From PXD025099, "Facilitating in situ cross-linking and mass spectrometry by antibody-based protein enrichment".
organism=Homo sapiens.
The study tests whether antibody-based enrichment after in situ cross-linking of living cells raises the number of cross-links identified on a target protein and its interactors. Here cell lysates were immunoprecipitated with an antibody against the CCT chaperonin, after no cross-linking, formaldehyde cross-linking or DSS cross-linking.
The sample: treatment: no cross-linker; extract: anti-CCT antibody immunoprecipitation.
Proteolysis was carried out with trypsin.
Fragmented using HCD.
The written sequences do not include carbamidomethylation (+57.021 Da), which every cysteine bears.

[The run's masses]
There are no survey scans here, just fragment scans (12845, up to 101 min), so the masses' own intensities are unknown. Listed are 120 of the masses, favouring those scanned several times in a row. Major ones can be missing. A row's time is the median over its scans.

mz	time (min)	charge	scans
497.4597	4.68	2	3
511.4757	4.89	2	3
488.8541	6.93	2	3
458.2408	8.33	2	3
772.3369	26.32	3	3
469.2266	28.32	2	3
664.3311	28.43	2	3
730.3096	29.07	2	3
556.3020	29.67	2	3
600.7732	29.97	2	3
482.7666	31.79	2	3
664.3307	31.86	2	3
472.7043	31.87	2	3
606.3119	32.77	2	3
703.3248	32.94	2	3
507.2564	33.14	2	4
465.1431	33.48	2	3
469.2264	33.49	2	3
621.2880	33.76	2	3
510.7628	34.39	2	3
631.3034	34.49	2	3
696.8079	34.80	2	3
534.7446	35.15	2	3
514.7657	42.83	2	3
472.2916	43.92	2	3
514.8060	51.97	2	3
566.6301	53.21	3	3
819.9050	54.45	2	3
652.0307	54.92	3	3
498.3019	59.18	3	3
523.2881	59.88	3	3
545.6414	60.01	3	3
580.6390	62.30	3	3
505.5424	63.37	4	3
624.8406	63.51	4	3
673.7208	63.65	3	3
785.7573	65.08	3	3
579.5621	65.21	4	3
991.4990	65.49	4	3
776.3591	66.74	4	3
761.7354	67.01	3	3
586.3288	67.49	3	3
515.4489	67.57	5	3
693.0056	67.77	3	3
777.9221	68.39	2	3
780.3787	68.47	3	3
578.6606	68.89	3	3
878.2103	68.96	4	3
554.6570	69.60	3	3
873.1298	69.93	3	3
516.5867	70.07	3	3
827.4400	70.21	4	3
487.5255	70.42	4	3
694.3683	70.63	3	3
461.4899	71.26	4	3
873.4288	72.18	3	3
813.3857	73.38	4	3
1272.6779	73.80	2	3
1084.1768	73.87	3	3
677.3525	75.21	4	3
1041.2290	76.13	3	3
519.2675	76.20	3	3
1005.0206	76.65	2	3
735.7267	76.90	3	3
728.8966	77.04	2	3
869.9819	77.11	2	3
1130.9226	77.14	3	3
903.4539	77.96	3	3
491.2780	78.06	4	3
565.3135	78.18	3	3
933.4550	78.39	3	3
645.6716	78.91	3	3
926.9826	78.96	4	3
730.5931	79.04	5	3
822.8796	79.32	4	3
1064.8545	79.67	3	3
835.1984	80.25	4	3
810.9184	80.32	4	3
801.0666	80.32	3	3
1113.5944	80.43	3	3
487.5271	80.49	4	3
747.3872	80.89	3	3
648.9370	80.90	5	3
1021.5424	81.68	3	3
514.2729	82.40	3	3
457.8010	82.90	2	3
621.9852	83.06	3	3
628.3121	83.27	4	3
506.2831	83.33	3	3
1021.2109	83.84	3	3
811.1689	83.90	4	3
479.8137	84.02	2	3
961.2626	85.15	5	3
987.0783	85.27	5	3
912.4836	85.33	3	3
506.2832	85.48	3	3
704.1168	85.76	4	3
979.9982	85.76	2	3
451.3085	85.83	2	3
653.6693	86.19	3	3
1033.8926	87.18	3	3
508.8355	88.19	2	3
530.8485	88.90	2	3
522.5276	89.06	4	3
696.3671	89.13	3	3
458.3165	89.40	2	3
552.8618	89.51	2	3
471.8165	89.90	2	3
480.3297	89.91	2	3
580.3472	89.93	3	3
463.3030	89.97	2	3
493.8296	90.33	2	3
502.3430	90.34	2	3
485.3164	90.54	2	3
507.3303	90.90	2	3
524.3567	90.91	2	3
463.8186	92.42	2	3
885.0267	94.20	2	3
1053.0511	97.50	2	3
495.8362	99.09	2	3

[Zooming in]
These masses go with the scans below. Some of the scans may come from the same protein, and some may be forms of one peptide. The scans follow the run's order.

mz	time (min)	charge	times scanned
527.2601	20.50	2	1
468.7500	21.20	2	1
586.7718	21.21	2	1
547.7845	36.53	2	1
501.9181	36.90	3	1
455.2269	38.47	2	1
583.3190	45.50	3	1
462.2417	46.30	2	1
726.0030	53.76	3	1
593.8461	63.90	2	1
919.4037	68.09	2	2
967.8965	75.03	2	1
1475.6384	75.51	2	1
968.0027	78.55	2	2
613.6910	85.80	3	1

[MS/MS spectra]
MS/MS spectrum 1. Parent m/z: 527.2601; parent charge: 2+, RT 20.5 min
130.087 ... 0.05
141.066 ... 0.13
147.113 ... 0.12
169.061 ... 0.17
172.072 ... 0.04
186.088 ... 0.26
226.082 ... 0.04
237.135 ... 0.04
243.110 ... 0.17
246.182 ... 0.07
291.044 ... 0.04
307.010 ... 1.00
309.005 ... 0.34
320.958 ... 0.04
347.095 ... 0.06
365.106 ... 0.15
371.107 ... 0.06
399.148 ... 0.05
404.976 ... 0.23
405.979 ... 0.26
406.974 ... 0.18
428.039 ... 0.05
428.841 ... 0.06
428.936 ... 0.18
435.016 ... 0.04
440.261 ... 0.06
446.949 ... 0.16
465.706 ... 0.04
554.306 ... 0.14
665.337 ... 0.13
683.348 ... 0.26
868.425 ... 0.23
Peak annotations:
y1-NH3: 130.087
y1: 147.113
b2-NH3: 169.061
b2: 186.088
b3-NH3: 226.082
b3: 243.110
y2: 246.182
y4: 440.261
y5: 554.306
y6-H2O: 665.337
y6: 683.348
y8: 868.425
Top hit: ANGQENGHVK
How sure: 0.99
Lower-ranked matches: none in contention
From: Myristoylated alanine-rich C-kinase substrate (MARCKS, P29966) (or a close relative)

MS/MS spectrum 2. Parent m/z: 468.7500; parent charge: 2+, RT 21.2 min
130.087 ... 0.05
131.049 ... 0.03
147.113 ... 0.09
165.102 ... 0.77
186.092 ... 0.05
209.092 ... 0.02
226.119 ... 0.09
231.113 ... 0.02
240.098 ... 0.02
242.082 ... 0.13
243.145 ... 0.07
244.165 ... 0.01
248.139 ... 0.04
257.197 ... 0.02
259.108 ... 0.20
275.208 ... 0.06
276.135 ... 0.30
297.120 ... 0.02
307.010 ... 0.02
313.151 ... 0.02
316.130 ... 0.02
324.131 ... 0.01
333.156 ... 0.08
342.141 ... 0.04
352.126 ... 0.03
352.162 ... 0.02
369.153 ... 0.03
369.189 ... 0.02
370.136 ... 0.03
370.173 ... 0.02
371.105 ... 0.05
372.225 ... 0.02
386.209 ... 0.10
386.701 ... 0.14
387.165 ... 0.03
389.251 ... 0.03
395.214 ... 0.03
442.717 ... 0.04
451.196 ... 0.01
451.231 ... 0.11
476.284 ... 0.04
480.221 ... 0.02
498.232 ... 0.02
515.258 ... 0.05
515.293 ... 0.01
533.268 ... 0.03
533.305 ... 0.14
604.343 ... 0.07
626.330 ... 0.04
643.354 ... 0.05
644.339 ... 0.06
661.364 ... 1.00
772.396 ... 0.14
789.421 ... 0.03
Peak annotations:
y1-NH3: 130.087
y1: 147.113
int(NK): 243.145
a2: 248.139
y2-H2O: 257.197
b2-NH3: 259.108
y2: 275.208
b2: 276.135
b3-NH3: 316.130
b3: 333.156
y3-NH3: 372.225
y8-H2O++: 386.209
y8-NH3++: 386.701
b4-NH3: 387.165
y3: 389.251
y8++: 395.214
y4: 476.284
y5-H2O: 515.293
y5: 533.305
y6: 604.343
y7-H2O: 643.354
y7-NH3: 644.339
y7: 661.364
y8-NH3: 772.396
y8: 789.421
Top hit: FQGAGSNKK
How sure: 0.99
Lower-ranked matches: none in contention
From: Interleukin enhancer-binding factor 3 (ILF3, Q12906)

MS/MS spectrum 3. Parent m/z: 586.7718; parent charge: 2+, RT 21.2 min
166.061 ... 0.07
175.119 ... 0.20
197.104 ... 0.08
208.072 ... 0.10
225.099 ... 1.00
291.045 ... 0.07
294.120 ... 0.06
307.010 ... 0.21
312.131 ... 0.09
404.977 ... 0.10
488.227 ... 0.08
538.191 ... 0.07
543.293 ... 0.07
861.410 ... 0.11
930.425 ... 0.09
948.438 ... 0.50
Peak annotations:
y1: 175.119
a2: 197.104
b2: 225.099
b3-H2O: 294.120
b3: 312.131
y5: 543.293
y9: 861.410
y10-H2O: 930.425
y10: 948.438
Top hit: SHSGSSSPSPSR
How sure: 0.90
Lower-ranked matches: none in contention
From: Serine/arginine repetitive matrix protein 2 (SRRM2, Q9UQ35)

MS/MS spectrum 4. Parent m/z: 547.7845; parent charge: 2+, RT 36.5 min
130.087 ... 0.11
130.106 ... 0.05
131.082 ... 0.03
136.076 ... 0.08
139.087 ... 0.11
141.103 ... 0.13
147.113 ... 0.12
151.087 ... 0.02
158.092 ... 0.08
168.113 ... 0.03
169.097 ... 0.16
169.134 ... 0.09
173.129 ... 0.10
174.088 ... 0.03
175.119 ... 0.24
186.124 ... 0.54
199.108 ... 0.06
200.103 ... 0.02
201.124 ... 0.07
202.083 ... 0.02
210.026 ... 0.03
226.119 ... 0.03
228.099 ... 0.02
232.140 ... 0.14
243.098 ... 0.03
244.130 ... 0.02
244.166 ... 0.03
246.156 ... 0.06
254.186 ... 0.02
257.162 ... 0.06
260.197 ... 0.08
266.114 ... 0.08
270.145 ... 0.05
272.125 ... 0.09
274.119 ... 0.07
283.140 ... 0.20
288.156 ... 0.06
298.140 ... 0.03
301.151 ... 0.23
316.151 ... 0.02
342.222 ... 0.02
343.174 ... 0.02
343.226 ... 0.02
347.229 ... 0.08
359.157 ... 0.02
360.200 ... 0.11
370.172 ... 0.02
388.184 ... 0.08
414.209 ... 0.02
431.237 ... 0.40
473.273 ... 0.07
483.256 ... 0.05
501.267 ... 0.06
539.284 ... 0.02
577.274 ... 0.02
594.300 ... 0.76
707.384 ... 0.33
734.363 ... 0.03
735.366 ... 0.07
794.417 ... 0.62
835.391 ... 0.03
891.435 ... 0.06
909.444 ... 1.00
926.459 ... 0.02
Peak annotations:
imm(Y): 136.076
y1-NH3: 158.092
b2-H2O: 168.113
b2-NH3: 169.097
int(SL-CO): 173.129
y1: 175.119
b2: 186.124
int(AQ): 200.103
int(SL): 201.124
y2: 232.140
int(KD): 244.130
b3-H2O: 283.140
int(DSL-H2O): 298.140
b3: 301.151
int(DSL): 316.151
y3-NH3: 343.174
y3: 360.200
b4-H2O: 370.172
b4: 388.184
y4-NH3: 414.209
y4: 431.237
a5: 473.273
b5-H2O: 483.256
b5: 501.267
y5-NH3: 577.274
y5: 594.300
y6: 707.384
b7: 735.366
y7: 794.417
y8-H2O: 891.435
y8: 909.444
Top hit: GKDSLYAQGR
How sure: 0.99
Lower-ranked matches: none in contention
From: Ribosomal protein eL42-like (RPL36AL, Q969Q0)

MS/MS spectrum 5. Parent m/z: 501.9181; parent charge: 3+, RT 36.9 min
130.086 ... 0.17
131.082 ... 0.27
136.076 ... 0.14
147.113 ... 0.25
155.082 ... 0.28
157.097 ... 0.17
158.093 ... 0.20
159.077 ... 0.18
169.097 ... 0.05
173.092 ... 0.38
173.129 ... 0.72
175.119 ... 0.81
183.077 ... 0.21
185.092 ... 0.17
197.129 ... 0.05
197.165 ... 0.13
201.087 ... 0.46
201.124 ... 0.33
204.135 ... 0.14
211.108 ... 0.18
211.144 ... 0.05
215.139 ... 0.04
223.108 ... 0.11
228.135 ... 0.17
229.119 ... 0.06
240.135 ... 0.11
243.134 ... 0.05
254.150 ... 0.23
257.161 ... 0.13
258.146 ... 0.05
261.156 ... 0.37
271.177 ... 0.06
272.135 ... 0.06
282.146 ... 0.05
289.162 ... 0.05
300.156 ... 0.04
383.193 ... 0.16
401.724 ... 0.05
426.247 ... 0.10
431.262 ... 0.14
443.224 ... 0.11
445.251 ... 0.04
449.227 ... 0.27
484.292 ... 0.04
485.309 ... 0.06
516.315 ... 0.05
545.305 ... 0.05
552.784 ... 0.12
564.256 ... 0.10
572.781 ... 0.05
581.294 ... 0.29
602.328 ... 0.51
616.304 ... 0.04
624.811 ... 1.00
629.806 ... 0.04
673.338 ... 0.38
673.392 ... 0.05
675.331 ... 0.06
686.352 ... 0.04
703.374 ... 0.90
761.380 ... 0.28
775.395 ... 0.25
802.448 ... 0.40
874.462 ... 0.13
Peak annotations:
a2: 131.082
y1-NH3: 158.093
b2: 159.077
y1: 175.119
a3: 228.135
int(GPV): 254.150
y3-NH3: 272.135
y3: 289.162
y14+++: 449.227
y11++: 552.784
y6: 564.256
y12-NH3++: 572.781
y12++: 581.294
y13-NH3++: 616.304
y13++: 624.811
y14++: 673.338
Top hit: SAPSGPVR(+14.02)SSSGMGGR
How sure: 0.35
Lower-ranked matches: none in contention
From: RNA-binding motif protein, X chromosome (RBMX, P38159), if the peptide is right

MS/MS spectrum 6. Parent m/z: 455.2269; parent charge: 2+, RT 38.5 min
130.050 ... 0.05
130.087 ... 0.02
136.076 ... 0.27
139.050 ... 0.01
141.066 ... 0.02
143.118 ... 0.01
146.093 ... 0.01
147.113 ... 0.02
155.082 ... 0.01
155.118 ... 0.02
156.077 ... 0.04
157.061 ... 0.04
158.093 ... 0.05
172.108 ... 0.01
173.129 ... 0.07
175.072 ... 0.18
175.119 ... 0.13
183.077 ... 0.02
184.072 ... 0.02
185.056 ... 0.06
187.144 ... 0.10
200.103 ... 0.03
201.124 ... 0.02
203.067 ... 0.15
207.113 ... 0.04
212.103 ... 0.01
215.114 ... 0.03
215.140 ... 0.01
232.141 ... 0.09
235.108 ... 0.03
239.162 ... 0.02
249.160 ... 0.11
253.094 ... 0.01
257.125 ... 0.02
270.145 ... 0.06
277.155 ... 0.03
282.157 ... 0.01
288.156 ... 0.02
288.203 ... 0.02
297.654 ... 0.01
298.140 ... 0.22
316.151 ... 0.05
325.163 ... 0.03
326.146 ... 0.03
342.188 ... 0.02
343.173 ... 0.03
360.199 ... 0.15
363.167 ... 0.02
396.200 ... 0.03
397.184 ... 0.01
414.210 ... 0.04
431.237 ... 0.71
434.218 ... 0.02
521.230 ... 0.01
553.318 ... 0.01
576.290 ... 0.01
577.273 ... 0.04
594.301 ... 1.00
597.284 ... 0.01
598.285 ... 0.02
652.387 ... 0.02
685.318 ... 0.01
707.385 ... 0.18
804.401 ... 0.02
Relative to scan 4, the neutral mass is about 185.12 Da lighter. The peaks in common include scan 4's y1, y2, y3, y4, y5 and y6. Moved by the same mass: scan 4's b4 to 203.067 (b2 here), b5 to 316.151 (b3 here).
Peak annotations:
imm(Y): 136.076
y1-NH3: 158.093
int(AQ-CO): 172.108
int(SL-CO): 173.129
a2: 175.072
y1: 175.119
b2-H2O: 185.056
int(AQ): 200.103
int(SL): 201.124
b2: 203.067
int(YA-CO): 207.113
y2-NH3: 215.114
y2: 232.141
int(YA): 235.108
int(LY-CO): 249.160
int(AQG): 257.125
int(LY): 277.155
a3: 288.156
y5++: 297.654
b3-H2O: 298.140
b3: 316.151
y3-H2O: 342.188
y3-NH3: 343.173
y3: 360.199
int(YAQ): 363.167
y4-NH3: 414.210
y4: 431.237
y5-NH3: 577.273
y5: 594.301
y6: 707.385
Top hit: DSLYAQGR
How sure: 0.99
Lower-ranked matches: none in contention
From: Ribosomal protein eL42-like (RPL36AL, Q969Q0)

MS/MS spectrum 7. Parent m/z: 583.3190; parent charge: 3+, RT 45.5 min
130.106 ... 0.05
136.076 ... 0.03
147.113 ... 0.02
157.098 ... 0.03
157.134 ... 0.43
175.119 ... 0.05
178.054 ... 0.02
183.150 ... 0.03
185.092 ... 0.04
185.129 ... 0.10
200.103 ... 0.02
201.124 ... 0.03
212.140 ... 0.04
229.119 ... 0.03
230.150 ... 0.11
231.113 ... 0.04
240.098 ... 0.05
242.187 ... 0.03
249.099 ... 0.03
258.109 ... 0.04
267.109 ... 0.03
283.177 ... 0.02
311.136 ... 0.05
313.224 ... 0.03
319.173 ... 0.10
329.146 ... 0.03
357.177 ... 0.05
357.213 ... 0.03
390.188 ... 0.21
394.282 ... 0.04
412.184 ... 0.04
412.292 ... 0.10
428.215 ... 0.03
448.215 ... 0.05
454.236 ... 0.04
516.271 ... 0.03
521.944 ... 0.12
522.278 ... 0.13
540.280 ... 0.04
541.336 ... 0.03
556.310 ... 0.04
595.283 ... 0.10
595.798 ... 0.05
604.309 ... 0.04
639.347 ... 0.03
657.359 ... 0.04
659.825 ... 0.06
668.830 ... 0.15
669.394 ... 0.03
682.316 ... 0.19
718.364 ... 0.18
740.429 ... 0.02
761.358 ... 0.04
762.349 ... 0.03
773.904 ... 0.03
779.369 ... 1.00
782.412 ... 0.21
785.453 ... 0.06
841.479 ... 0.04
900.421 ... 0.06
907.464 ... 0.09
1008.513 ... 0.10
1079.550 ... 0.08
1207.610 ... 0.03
Peak annotations:
int(PS-CO): 157.098
a2: 157.134
y1: 175.119
int(PS): 185.092
b2: 185.129
int(QA): 200.103
int(VE-CO): 201.124
int(TK-H2O): 212.140
int(VE): 229.119
int(TK): 230.150
int(EQ-H2O): 240.098
int(IK): 242.187
int(EQ): 258.109
int(EQA-H2O): 311.136
b3: 313.224
y3: 319.173
int(EQA): 329.146
int(VEQ): 357.177
int(KVE): 357.213
y7++: 390.188
b4-H2O: 394.282
b4: 412.292
int(VEQA): 428.215
y4: 448.215
y8++: 454.236
y14+++: 521.944
y14+++ M+1: 522.278
y10++: 540.280
b5: 541.336
y5: 595.283
y11-NH3++: 595.798
y11++: 604.309
y12-H2O++: 659.825
y12++: 668.830
b6: 669.394
y6: 682.316
y13++: 718.364
b7: 740.429
y7-H2O: 761.358
y7-NH3: 762.349
y14-NH3++: 773.904
y7: 779.369
y14++: 782.412
b8: 841.479
y8: 907.464
y9: 1008.513
y10: 1079.550
y11: 1207.610
Top hit: AIKVEQATKPSFESGR
How sure: 0.99
Lower-ranked matches: none in contention
From: RNA-binding motif protein, X chromosome (RBMX, P38159)

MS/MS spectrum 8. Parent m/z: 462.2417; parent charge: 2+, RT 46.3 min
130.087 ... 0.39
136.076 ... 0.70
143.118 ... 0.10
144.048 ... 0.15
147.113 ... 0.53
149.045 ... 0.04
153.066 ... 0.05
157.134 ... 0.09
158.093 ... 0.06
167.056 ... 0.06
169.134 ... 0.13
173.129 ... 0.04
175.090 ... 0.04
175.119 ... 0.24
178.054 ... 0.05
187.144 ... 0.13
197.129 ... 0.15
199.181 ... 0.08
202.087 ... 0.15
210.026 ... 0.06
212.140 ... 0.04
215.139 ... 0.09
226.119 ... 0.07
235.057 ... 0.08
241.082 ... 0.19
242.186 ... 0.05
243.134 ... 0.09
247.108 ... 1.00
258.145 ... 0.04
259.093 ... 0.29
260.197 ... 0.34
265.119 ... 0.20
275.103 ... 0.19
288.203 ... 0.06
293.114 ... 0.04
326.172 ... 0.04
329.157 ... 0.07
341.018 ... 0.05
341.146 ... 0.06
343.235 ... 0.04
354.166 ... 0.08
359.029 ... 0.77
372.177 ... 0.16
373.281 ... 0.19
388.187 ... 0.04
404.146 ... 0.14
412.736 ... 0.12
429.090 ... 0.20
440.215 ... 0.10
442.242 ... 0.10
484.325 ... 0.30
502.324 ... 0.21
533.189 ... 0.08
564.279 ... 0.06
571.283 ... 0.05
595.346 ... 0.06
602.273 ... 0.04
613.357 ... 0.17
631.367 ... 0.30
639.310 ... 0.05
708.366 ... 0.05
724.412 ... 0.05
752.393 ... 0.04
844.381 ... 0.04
Peak annotations:
y1-NH3: 130.087
imm(Y): 136.076
y1: 147.113
y2-H2O: 242.186
y2: 260.197
a2: 265.119
b2-H2O: 275.103
b2: 293.114
int(EEL-H2O): 354.166
int(EEL): 372.177
y3: 373.281
b3-H2O: 404.146
y4: 502.324
b4-H2O: 533.189
y5-H2O: 613.357
y5: 631.367
Top hit: EYEELIK
How sure: 0.99
Lower-ranked matches: none in contention
From: Nexilin (NEXN, Q0ZGT2)

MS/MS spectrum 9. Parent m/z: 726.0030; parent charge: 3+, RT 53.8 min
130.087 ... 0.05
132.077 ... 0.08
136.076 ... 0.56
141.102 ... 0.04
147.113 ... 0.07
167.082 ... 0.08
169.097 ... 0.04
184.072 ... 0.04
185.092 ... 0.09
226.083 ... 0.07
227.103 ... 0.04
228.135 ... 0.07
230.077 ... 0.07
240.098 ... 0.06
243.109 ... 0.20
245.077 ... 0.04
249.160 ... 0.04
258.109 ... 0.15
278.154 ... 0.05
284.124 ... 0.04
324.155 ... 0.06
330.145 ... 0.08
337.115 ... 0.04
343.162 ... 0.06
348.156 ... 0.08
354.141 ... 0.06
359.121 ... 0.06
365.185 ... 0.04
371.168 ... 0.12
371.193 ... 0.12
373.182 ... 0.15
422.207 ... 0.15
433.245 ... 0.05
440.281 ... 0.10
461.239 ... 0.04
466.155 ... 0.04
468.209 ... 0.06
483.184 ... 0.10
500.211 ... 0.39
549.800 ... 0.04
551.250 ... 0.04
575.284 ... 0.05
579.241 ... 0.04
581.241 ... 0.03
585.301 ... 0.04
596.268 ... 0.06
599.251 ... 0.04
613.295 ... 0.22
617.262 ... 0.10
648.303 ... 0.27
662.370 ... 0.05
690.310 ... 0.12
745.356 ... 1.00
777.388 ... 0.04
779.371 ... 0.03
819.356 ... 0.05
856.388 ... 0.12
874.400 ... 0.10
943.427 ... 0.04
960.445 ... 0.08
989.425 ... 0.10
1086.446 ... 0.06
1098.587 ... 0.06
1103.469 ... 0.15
Peak annotations:
y1-NH3: 130.087
imm(Y): 136.076
y1: 147.113
int(PS-H2O): 167.082
int(PS): 185.092
b2-NH3: 226.083
int(EP): 227.103
int(LN): 228.135
int(ND): 230.077
int(QE-H2O): 240.098
b2: 243.109
int(DE): 245.077
int(QE): 258.109
y2: 278.154
int(PEG): 284.124
int(EPP): 324.155
int(LND): 343.162
y3-NH3: 348.156
b3-NH3: 354.141
int(NDE): 359.121
y3: 365.185
b3: 371.168
int(QEI): 371.193
y7++: 373.182
y4: 422.207
int(IPSY): 461.239
int(PPEGS): 468.209
b4-NH3: 483.184
b4: 500.211
y5: 551.250
int(PSYLN): 575.284
a5: 585.301
b5-NH3: 596.268
int(PPEGSM): 599.251
b5: 613.295
y6: 648.303
y12++: 690.310
y7: 745.356
b7-H2O: 779.371
y8-H2O: 856.388
y8: 874.400
b8: 960.445
y9: 989.425
y10-NH3: 1086.446
y10: 1103.469
Top hit: NQQEIPSYLNDEPPEGSMK
How sure: 0.99
Lower-ranked matches: none in contention
From: Transmembrane protein 263 (TMEM263, Q8WUH6)

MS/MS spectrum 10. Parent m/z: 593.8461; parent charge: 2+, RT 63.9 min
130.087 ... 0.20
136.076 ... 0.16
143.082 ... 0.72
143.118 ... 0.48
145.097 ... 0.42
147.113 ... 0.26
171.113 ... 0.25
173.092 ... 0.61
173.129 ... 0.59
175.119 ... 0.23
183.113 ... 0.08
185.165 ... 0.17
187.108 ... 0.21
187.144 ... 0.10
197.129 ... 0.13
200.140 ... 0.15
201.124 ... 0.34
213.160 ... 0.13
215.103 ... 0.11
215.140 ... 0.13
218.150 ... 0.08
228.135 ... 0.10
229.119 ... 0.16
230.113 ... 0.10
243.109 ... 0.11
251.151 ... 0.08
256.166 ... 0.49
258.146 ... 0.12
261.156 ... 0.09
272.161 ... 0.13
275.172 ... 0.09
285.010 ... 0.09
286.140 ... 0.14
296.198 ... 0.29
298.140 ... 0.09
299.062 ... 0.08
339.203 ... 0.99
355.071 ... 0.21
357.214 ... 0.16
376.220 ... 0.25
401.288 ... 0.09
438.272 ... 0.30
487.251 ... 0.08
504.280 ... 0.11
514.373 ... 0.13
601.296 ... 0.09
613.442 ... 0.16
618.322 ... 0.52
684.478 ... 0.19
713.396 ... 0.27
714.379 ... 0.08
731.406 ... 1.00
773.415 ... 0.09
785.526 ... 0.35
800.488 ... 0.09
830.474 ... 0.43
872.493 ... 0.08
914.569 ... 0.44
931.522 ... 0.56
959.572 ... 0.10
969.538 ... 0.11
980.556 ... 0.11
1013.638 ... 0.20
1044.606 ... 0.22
Peak annotations:
y1-NH3: 130.087
b1: 143.082
y1: 147.113
int(TV-CO): 173.129
int(TV-H2O): 183.113
int(VI-CO): 185.165
int(LT-CO): 187.144
int(LT-H2O): 197.129
int(IN-CO): 200.140
int(TV): 201.124
int(VI): 213.160
int(LT): 215.140
int(IN): 228.135
int(QT): 230.113
int(NQ): 243.109
b2: 256.166
y2-NH3: 258.146
y2: 275.172
b3-H2O: 339.203
b3: 357.214
y3: 376.220
b4-H2O: 438.272
y4-NH3: 487.251
y4: 504.280
y5-NH3: 601.296
y5: 618.322
y6-H2O: 713.396
y6-NH3: 714.379
y6: 731.406
y7: 830.474
y8: 931.522
y9: 1044.606
Top hit: (+43.01)-VLTVINQTQK
How sure: 0.90
Lower-ranked matches: none in contention
From: Large ribosomal subunit protein uL29 (RPL35, P42766)

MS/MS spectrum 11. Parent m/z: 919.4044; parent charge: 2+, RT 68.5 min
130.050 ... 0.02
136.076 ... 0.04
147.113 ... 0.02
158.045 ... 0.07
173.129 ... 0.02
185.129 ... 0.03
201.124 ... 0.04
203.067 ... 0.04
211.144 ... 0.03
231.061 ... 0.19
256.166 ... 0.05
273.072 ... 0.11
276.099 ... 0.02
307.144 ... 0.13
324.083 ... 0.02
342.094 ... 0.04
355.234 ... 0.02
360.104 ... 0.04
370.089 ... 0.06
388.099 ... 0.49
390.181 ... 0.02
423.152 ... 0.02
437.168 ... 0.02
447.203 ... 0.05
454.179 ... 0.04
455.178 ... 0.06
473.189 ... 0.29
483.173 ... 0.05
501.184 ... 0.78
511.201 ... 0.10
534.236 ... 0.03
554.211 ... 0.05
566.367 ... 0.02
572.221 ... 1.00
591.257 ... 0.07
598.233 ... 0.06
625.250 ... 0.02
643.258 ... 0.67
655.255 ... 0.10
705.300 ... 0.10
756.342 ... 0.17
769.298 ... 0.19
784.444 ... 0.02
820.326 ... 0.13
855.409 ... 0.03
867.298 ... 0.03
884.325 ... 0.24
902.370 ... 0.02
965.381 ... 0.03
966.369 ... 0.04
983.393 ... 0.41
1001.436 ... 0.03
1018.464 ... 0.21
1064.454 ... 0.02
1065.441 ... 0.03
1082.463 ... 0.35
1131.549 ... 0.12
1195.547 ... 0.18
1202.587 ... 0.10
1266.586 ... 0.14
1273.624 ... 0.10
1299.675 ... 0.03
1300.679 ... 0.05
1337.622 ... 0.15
Peak annotations:
a1: 130.050
y1: 147.113
b1: 158.045
int(IA): 185.129
int(DD-CO): 203.067
int(DD): 231.061
int(IAA): 256.166
b2: 273.072
y2: 307.144
int(AALV): 355.234
a3: 360.104
b3-H2O: 370.089
b3: 388.099
y3-CH4SO: 390.181
y4-CH4SO: 447.203
y3: 454.179
a4: 473.189
b4-H2O: 483.173
b4: 501.184
y4: 511.201
y5-CH4SO: 534.236
b5-H2O: 554.211
b5: 572.221
y6-CH4SO: 591.257
y5: 598.233
b6-H2O: 625.250
b6: 643.258
y6: 655.255
y7-CH4SO: 705.300
b7: 756.342
y7: 769.298
y8-CH4SO: 820.326
b8: 855.409
y8-NH3: 867.298
y8: 884.325
y9-H2O: 965.381
y9-NH3: 966.369
y9: 983.393
y10-CH4SO: 1018.464
y10-H2O: 1064.454
y10-NH3: 1065.441
y10: 1082.463
y11-CH4SO: 1131.549
y11: 1195.547
y12-CH4SO: 1202.587
y12: 1266.586
y13-CH4SO: 1273.624
y13: 1337.622
Top hit: (+42.01)-DDDIAALVVDNGSGM(+15.99)CK
How sure: 0.99
Lower-ranked matches: none in contention
From: Actin, cytoplasmic 1 (ACTB, P60709)

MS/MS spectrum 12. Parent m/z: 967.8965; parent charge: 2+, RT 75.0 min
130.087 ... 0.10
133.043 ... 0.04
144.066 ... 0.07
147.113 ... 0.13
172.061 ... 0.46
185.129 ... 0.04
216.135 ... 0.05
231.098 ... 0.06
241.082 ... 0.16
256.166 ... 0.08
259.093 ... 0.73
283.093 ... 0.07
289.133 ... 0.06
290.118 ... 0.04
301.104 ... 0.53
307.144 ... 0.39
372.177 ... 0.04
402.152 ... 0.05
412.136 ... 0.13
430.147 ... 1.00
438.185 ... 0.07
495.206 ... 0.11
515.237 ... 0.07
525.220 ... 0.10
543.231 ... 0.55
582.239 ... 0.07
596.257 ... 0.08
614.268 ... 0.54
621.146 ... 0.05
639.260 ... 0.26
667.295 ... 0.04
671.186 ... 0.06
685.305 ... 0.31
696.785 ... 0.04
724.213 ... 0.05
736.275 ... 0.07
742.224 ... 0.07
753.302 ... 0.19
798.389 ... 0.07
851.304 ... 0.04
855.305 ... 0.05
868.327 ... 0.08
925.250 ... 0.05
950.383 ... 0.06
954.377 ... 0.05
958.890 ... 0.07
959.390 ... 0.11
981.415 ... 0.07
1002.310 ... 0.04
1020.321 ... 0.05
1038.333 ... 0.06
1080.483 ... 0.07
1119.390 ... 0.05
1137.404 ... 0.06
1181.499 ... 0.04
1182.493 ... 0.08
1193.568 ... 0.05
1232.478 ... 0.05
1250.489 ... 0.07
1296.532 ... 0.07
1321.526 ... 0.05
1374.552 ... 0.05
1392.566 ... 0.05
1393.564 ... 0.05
Peak annotations:
y1-NH3: 130.087
imm(C(cam)): 133.043
y1: 147.113
int(IAA): 256.166
y2-H2O: 289.133
y2-NH3: 290.118
y2: 307.144
y3: 438.185
y4: 495.206
y10-NH3++: 525.220
y5: 582.239
y6: 639.260
y7-NH3: 736.275
y7: 753.302
y8: 868.327
b9-H2O: 950.383
precursor-H2O++: 958.890
precursor-NH3++: 959.390
b11: 1182.493
b12: 1296.532
Top hit: MDDDIAALVVDNGSGMCK plus an aluminium ion in place of three protons (+23.958 Da), site not determined
How sure: 0.40
Lower-ranked matches: none in contention
From: Actin, cytoplasmic 1 (ACTB, P60709), if the peptide is right

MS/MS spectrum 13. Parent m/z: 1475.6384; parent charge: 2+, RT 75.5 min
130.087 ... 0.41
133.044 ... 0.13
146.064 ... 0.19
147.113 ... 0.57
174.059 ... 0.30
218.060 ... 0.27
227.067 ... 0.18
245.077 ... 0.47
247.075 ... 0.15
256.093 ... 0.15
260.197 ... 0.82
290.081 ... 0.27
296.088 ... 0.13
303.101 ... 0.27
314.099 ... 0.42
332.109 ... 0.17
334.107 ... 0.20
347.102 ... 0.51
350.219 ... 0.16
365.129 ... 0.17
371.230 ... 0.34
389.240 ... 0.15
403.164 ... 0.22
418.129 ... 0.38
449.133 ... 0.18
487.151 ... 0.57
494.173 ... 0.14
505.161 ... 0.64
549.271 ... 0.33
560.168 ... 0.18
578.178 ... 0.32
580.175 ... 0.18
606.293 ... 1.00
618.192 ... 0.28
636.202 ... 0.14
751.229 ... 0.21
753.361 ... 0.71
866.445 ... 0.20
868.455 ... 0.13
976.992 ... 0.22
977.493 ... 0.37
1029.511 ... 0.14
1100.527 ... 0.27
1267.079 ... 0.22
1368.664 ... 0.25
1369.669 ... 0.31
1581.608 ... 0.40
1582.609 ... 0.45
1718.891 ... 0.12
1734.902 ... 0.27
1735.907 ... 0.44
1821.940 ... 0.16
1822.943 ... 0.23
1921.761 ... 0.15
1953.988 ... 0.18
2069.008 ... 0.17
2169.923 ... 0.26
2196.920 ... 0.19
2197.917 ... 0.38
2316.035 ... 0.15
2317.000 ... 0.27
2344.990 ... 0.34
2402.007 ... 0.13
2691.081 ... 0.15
Peak annotations:
y1-NH3: 130.087
imm(C(cam)): 133.044
y1: 147.113
y2: 260.197
int(EDS-H2O): 314.099
int(EDS): 332.109
int(DSM): 334.107
int(GCE): 347.102
int(FGC): 365.129
y3-H2O: 371.230
y3: 389.240
int(CEL): 403.164
int(DSMD): 449.133
int(FGCE): 494.173
y4: 549.271
y5: 606.293
y6: 753.361
y7: 866.445
y16++: 976.992
y16++ M+1: 977.493
y8: 1029.511
y11: 1368.664
y11 M+1: 1369.669
b13: 1582.609
y14: 1734.902
y14 M+1: 1735.907
y15: 1821.940
y15 M+1: 1822.943
b16: 1921.761
a18: 2169.923
b18: 2197.917
b19: 2344.990
b20: 2402.007
b22: 2691.081
Top hit: (+43.01)-MEDSMDMDMSPLRPQNYLFGCELK
How sure: 0.25
Lower-ranked matches: none in contention
From: Nucleophosmin (NPM1, P06748), if the peptide is right

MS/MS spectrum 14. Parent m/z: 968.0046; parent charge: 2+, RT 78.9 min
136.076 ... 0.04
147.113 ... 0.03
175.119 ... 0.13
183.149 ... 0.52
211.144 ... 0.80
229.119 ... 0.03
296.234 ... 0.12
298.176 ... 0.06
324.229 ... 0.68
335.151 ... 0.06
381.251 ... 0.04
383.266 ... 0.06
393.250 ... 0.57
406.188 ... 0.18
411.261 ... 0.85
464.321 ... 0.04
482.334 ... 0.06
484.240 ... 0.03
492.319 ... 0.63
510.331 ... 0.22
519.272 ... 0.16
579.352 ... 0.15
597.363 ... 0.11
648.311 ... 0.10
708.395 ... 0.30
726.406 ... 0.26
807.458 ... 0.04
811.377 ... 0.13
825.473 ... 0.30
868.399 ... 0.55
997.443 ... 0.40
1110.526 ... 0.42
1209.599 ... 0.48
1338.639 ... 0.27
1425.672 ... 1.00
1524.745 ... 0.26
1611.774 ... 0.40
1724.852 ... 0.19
Peak annotations:
imm(Y): 136.076
y1: 175.119
a2: 183.149
b2: 211.144
a3: 296.234
int(PLS): 298.176
b3: 324.229
a4: 383.266
b4-H2O: 393.250
b4: 411.261
y13: 1524.745
y14: 1611.774
y15: 1724.852
Top hit: LPLSYLQTQDTDAASRR
How sure: 0.90
Lower-ranked matches: none in contention
From: Putative uncharacterized protein SNHG28 (SNHG28, P0DPA3)

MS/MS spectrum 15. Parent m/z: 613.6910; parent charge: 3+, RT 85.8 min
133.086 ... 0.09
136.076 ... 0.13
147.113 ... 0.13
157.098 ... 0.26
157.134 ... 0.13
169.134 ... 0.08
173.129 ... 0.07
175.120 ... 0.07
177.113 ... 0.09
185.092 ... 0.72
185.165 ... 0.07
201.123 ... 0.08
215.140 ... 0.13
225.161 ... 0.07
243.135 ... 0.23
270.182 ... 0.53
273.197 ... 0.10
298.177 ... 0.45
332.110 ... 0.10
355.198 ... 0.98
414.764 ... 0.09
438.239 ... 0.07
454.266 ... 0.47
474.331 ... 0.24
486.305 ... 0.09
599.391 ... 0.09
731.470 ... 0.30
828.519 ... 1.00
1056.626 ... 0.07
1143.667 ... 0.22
Peak annotations:
y1: 147.113
a2: 157.098
int(VT-CO): 173.129
b2: 185.092
int(VT): 201.123
int(TL): 215.140
int(LE): 243.135
a3: 270.182
b3: 298.177
int(ESD): 332.110
b4: 355.198
y8++: 414.764
b5: 454.266
y4: 474.331
y7: 731.470
y8: 828.519
y10: 1056.626
y11: 1143.667
Top hit: (+42.01)-AALGVLESDLPSAVTLLK
How sure: 0.99
Lower-ranked matches: none in contention
From: Neuroguidin (NGDN, Q8NEJ9)

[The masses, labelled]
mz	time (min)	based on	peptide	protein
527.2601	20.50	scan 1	ANGQENGHVK	MARCKS (or a close relative)
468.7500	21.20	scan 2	FQGAGSNKK	ILF3
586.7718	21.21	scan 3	SHSGSSSPSPSR	SRRM2
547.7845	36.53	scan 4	GKDSLYAQGR	RPL36AL
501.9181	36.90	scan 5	SAPSGPVR(+14.02)SSSGMGGR (only a guess)	RBMX, if the peptide is right
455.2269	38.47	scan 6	DSLYAQGR	RPL36AL
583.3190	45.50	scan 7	AIKVEQATKPSFESGR	RBMX
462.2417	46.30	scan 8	EYEELIK	NEXN
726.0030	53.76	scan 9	NQQEIPSYLNDEPPEGSMK	TMEM263
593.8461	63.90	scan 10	(+43.01)-VLTVINQTQK	RPL35
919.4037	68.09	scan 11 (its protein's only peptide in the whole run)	(+42.01)-DDDIAALVVDNGSGM(+15.99)CK	ACTB (rests on one peptide)
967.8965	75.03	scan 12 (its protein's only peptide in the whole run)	MDDDIAALVVDNGSGMCK plus an aluminium ion in place of three protons (+23.958 Da), site not determined (only a guess)	ACTB, if the peptide is right (rests on one peptide)
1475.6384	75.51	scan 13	(+43.01)-MEDSMDMDMSPLRPQNYLFGCELK (only a guess)	NPM1, if the peptide is right
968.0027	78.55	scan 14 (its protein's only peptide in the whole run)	LPLSYLQTQDTDAASRR	SNHG28 (rests on one peptide)
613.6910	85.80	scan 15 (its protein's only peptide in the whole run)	(+42.01)-AALGVLESDLPSAVTLLK	NGDN (rests on one peptide)

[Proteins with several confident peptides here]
- Scans 4 and 6: 2 peptides of Ribosomal protein eL42-like (RPL36AL, Q969Q0). These scans cover residues 29-38 of its 106 residues.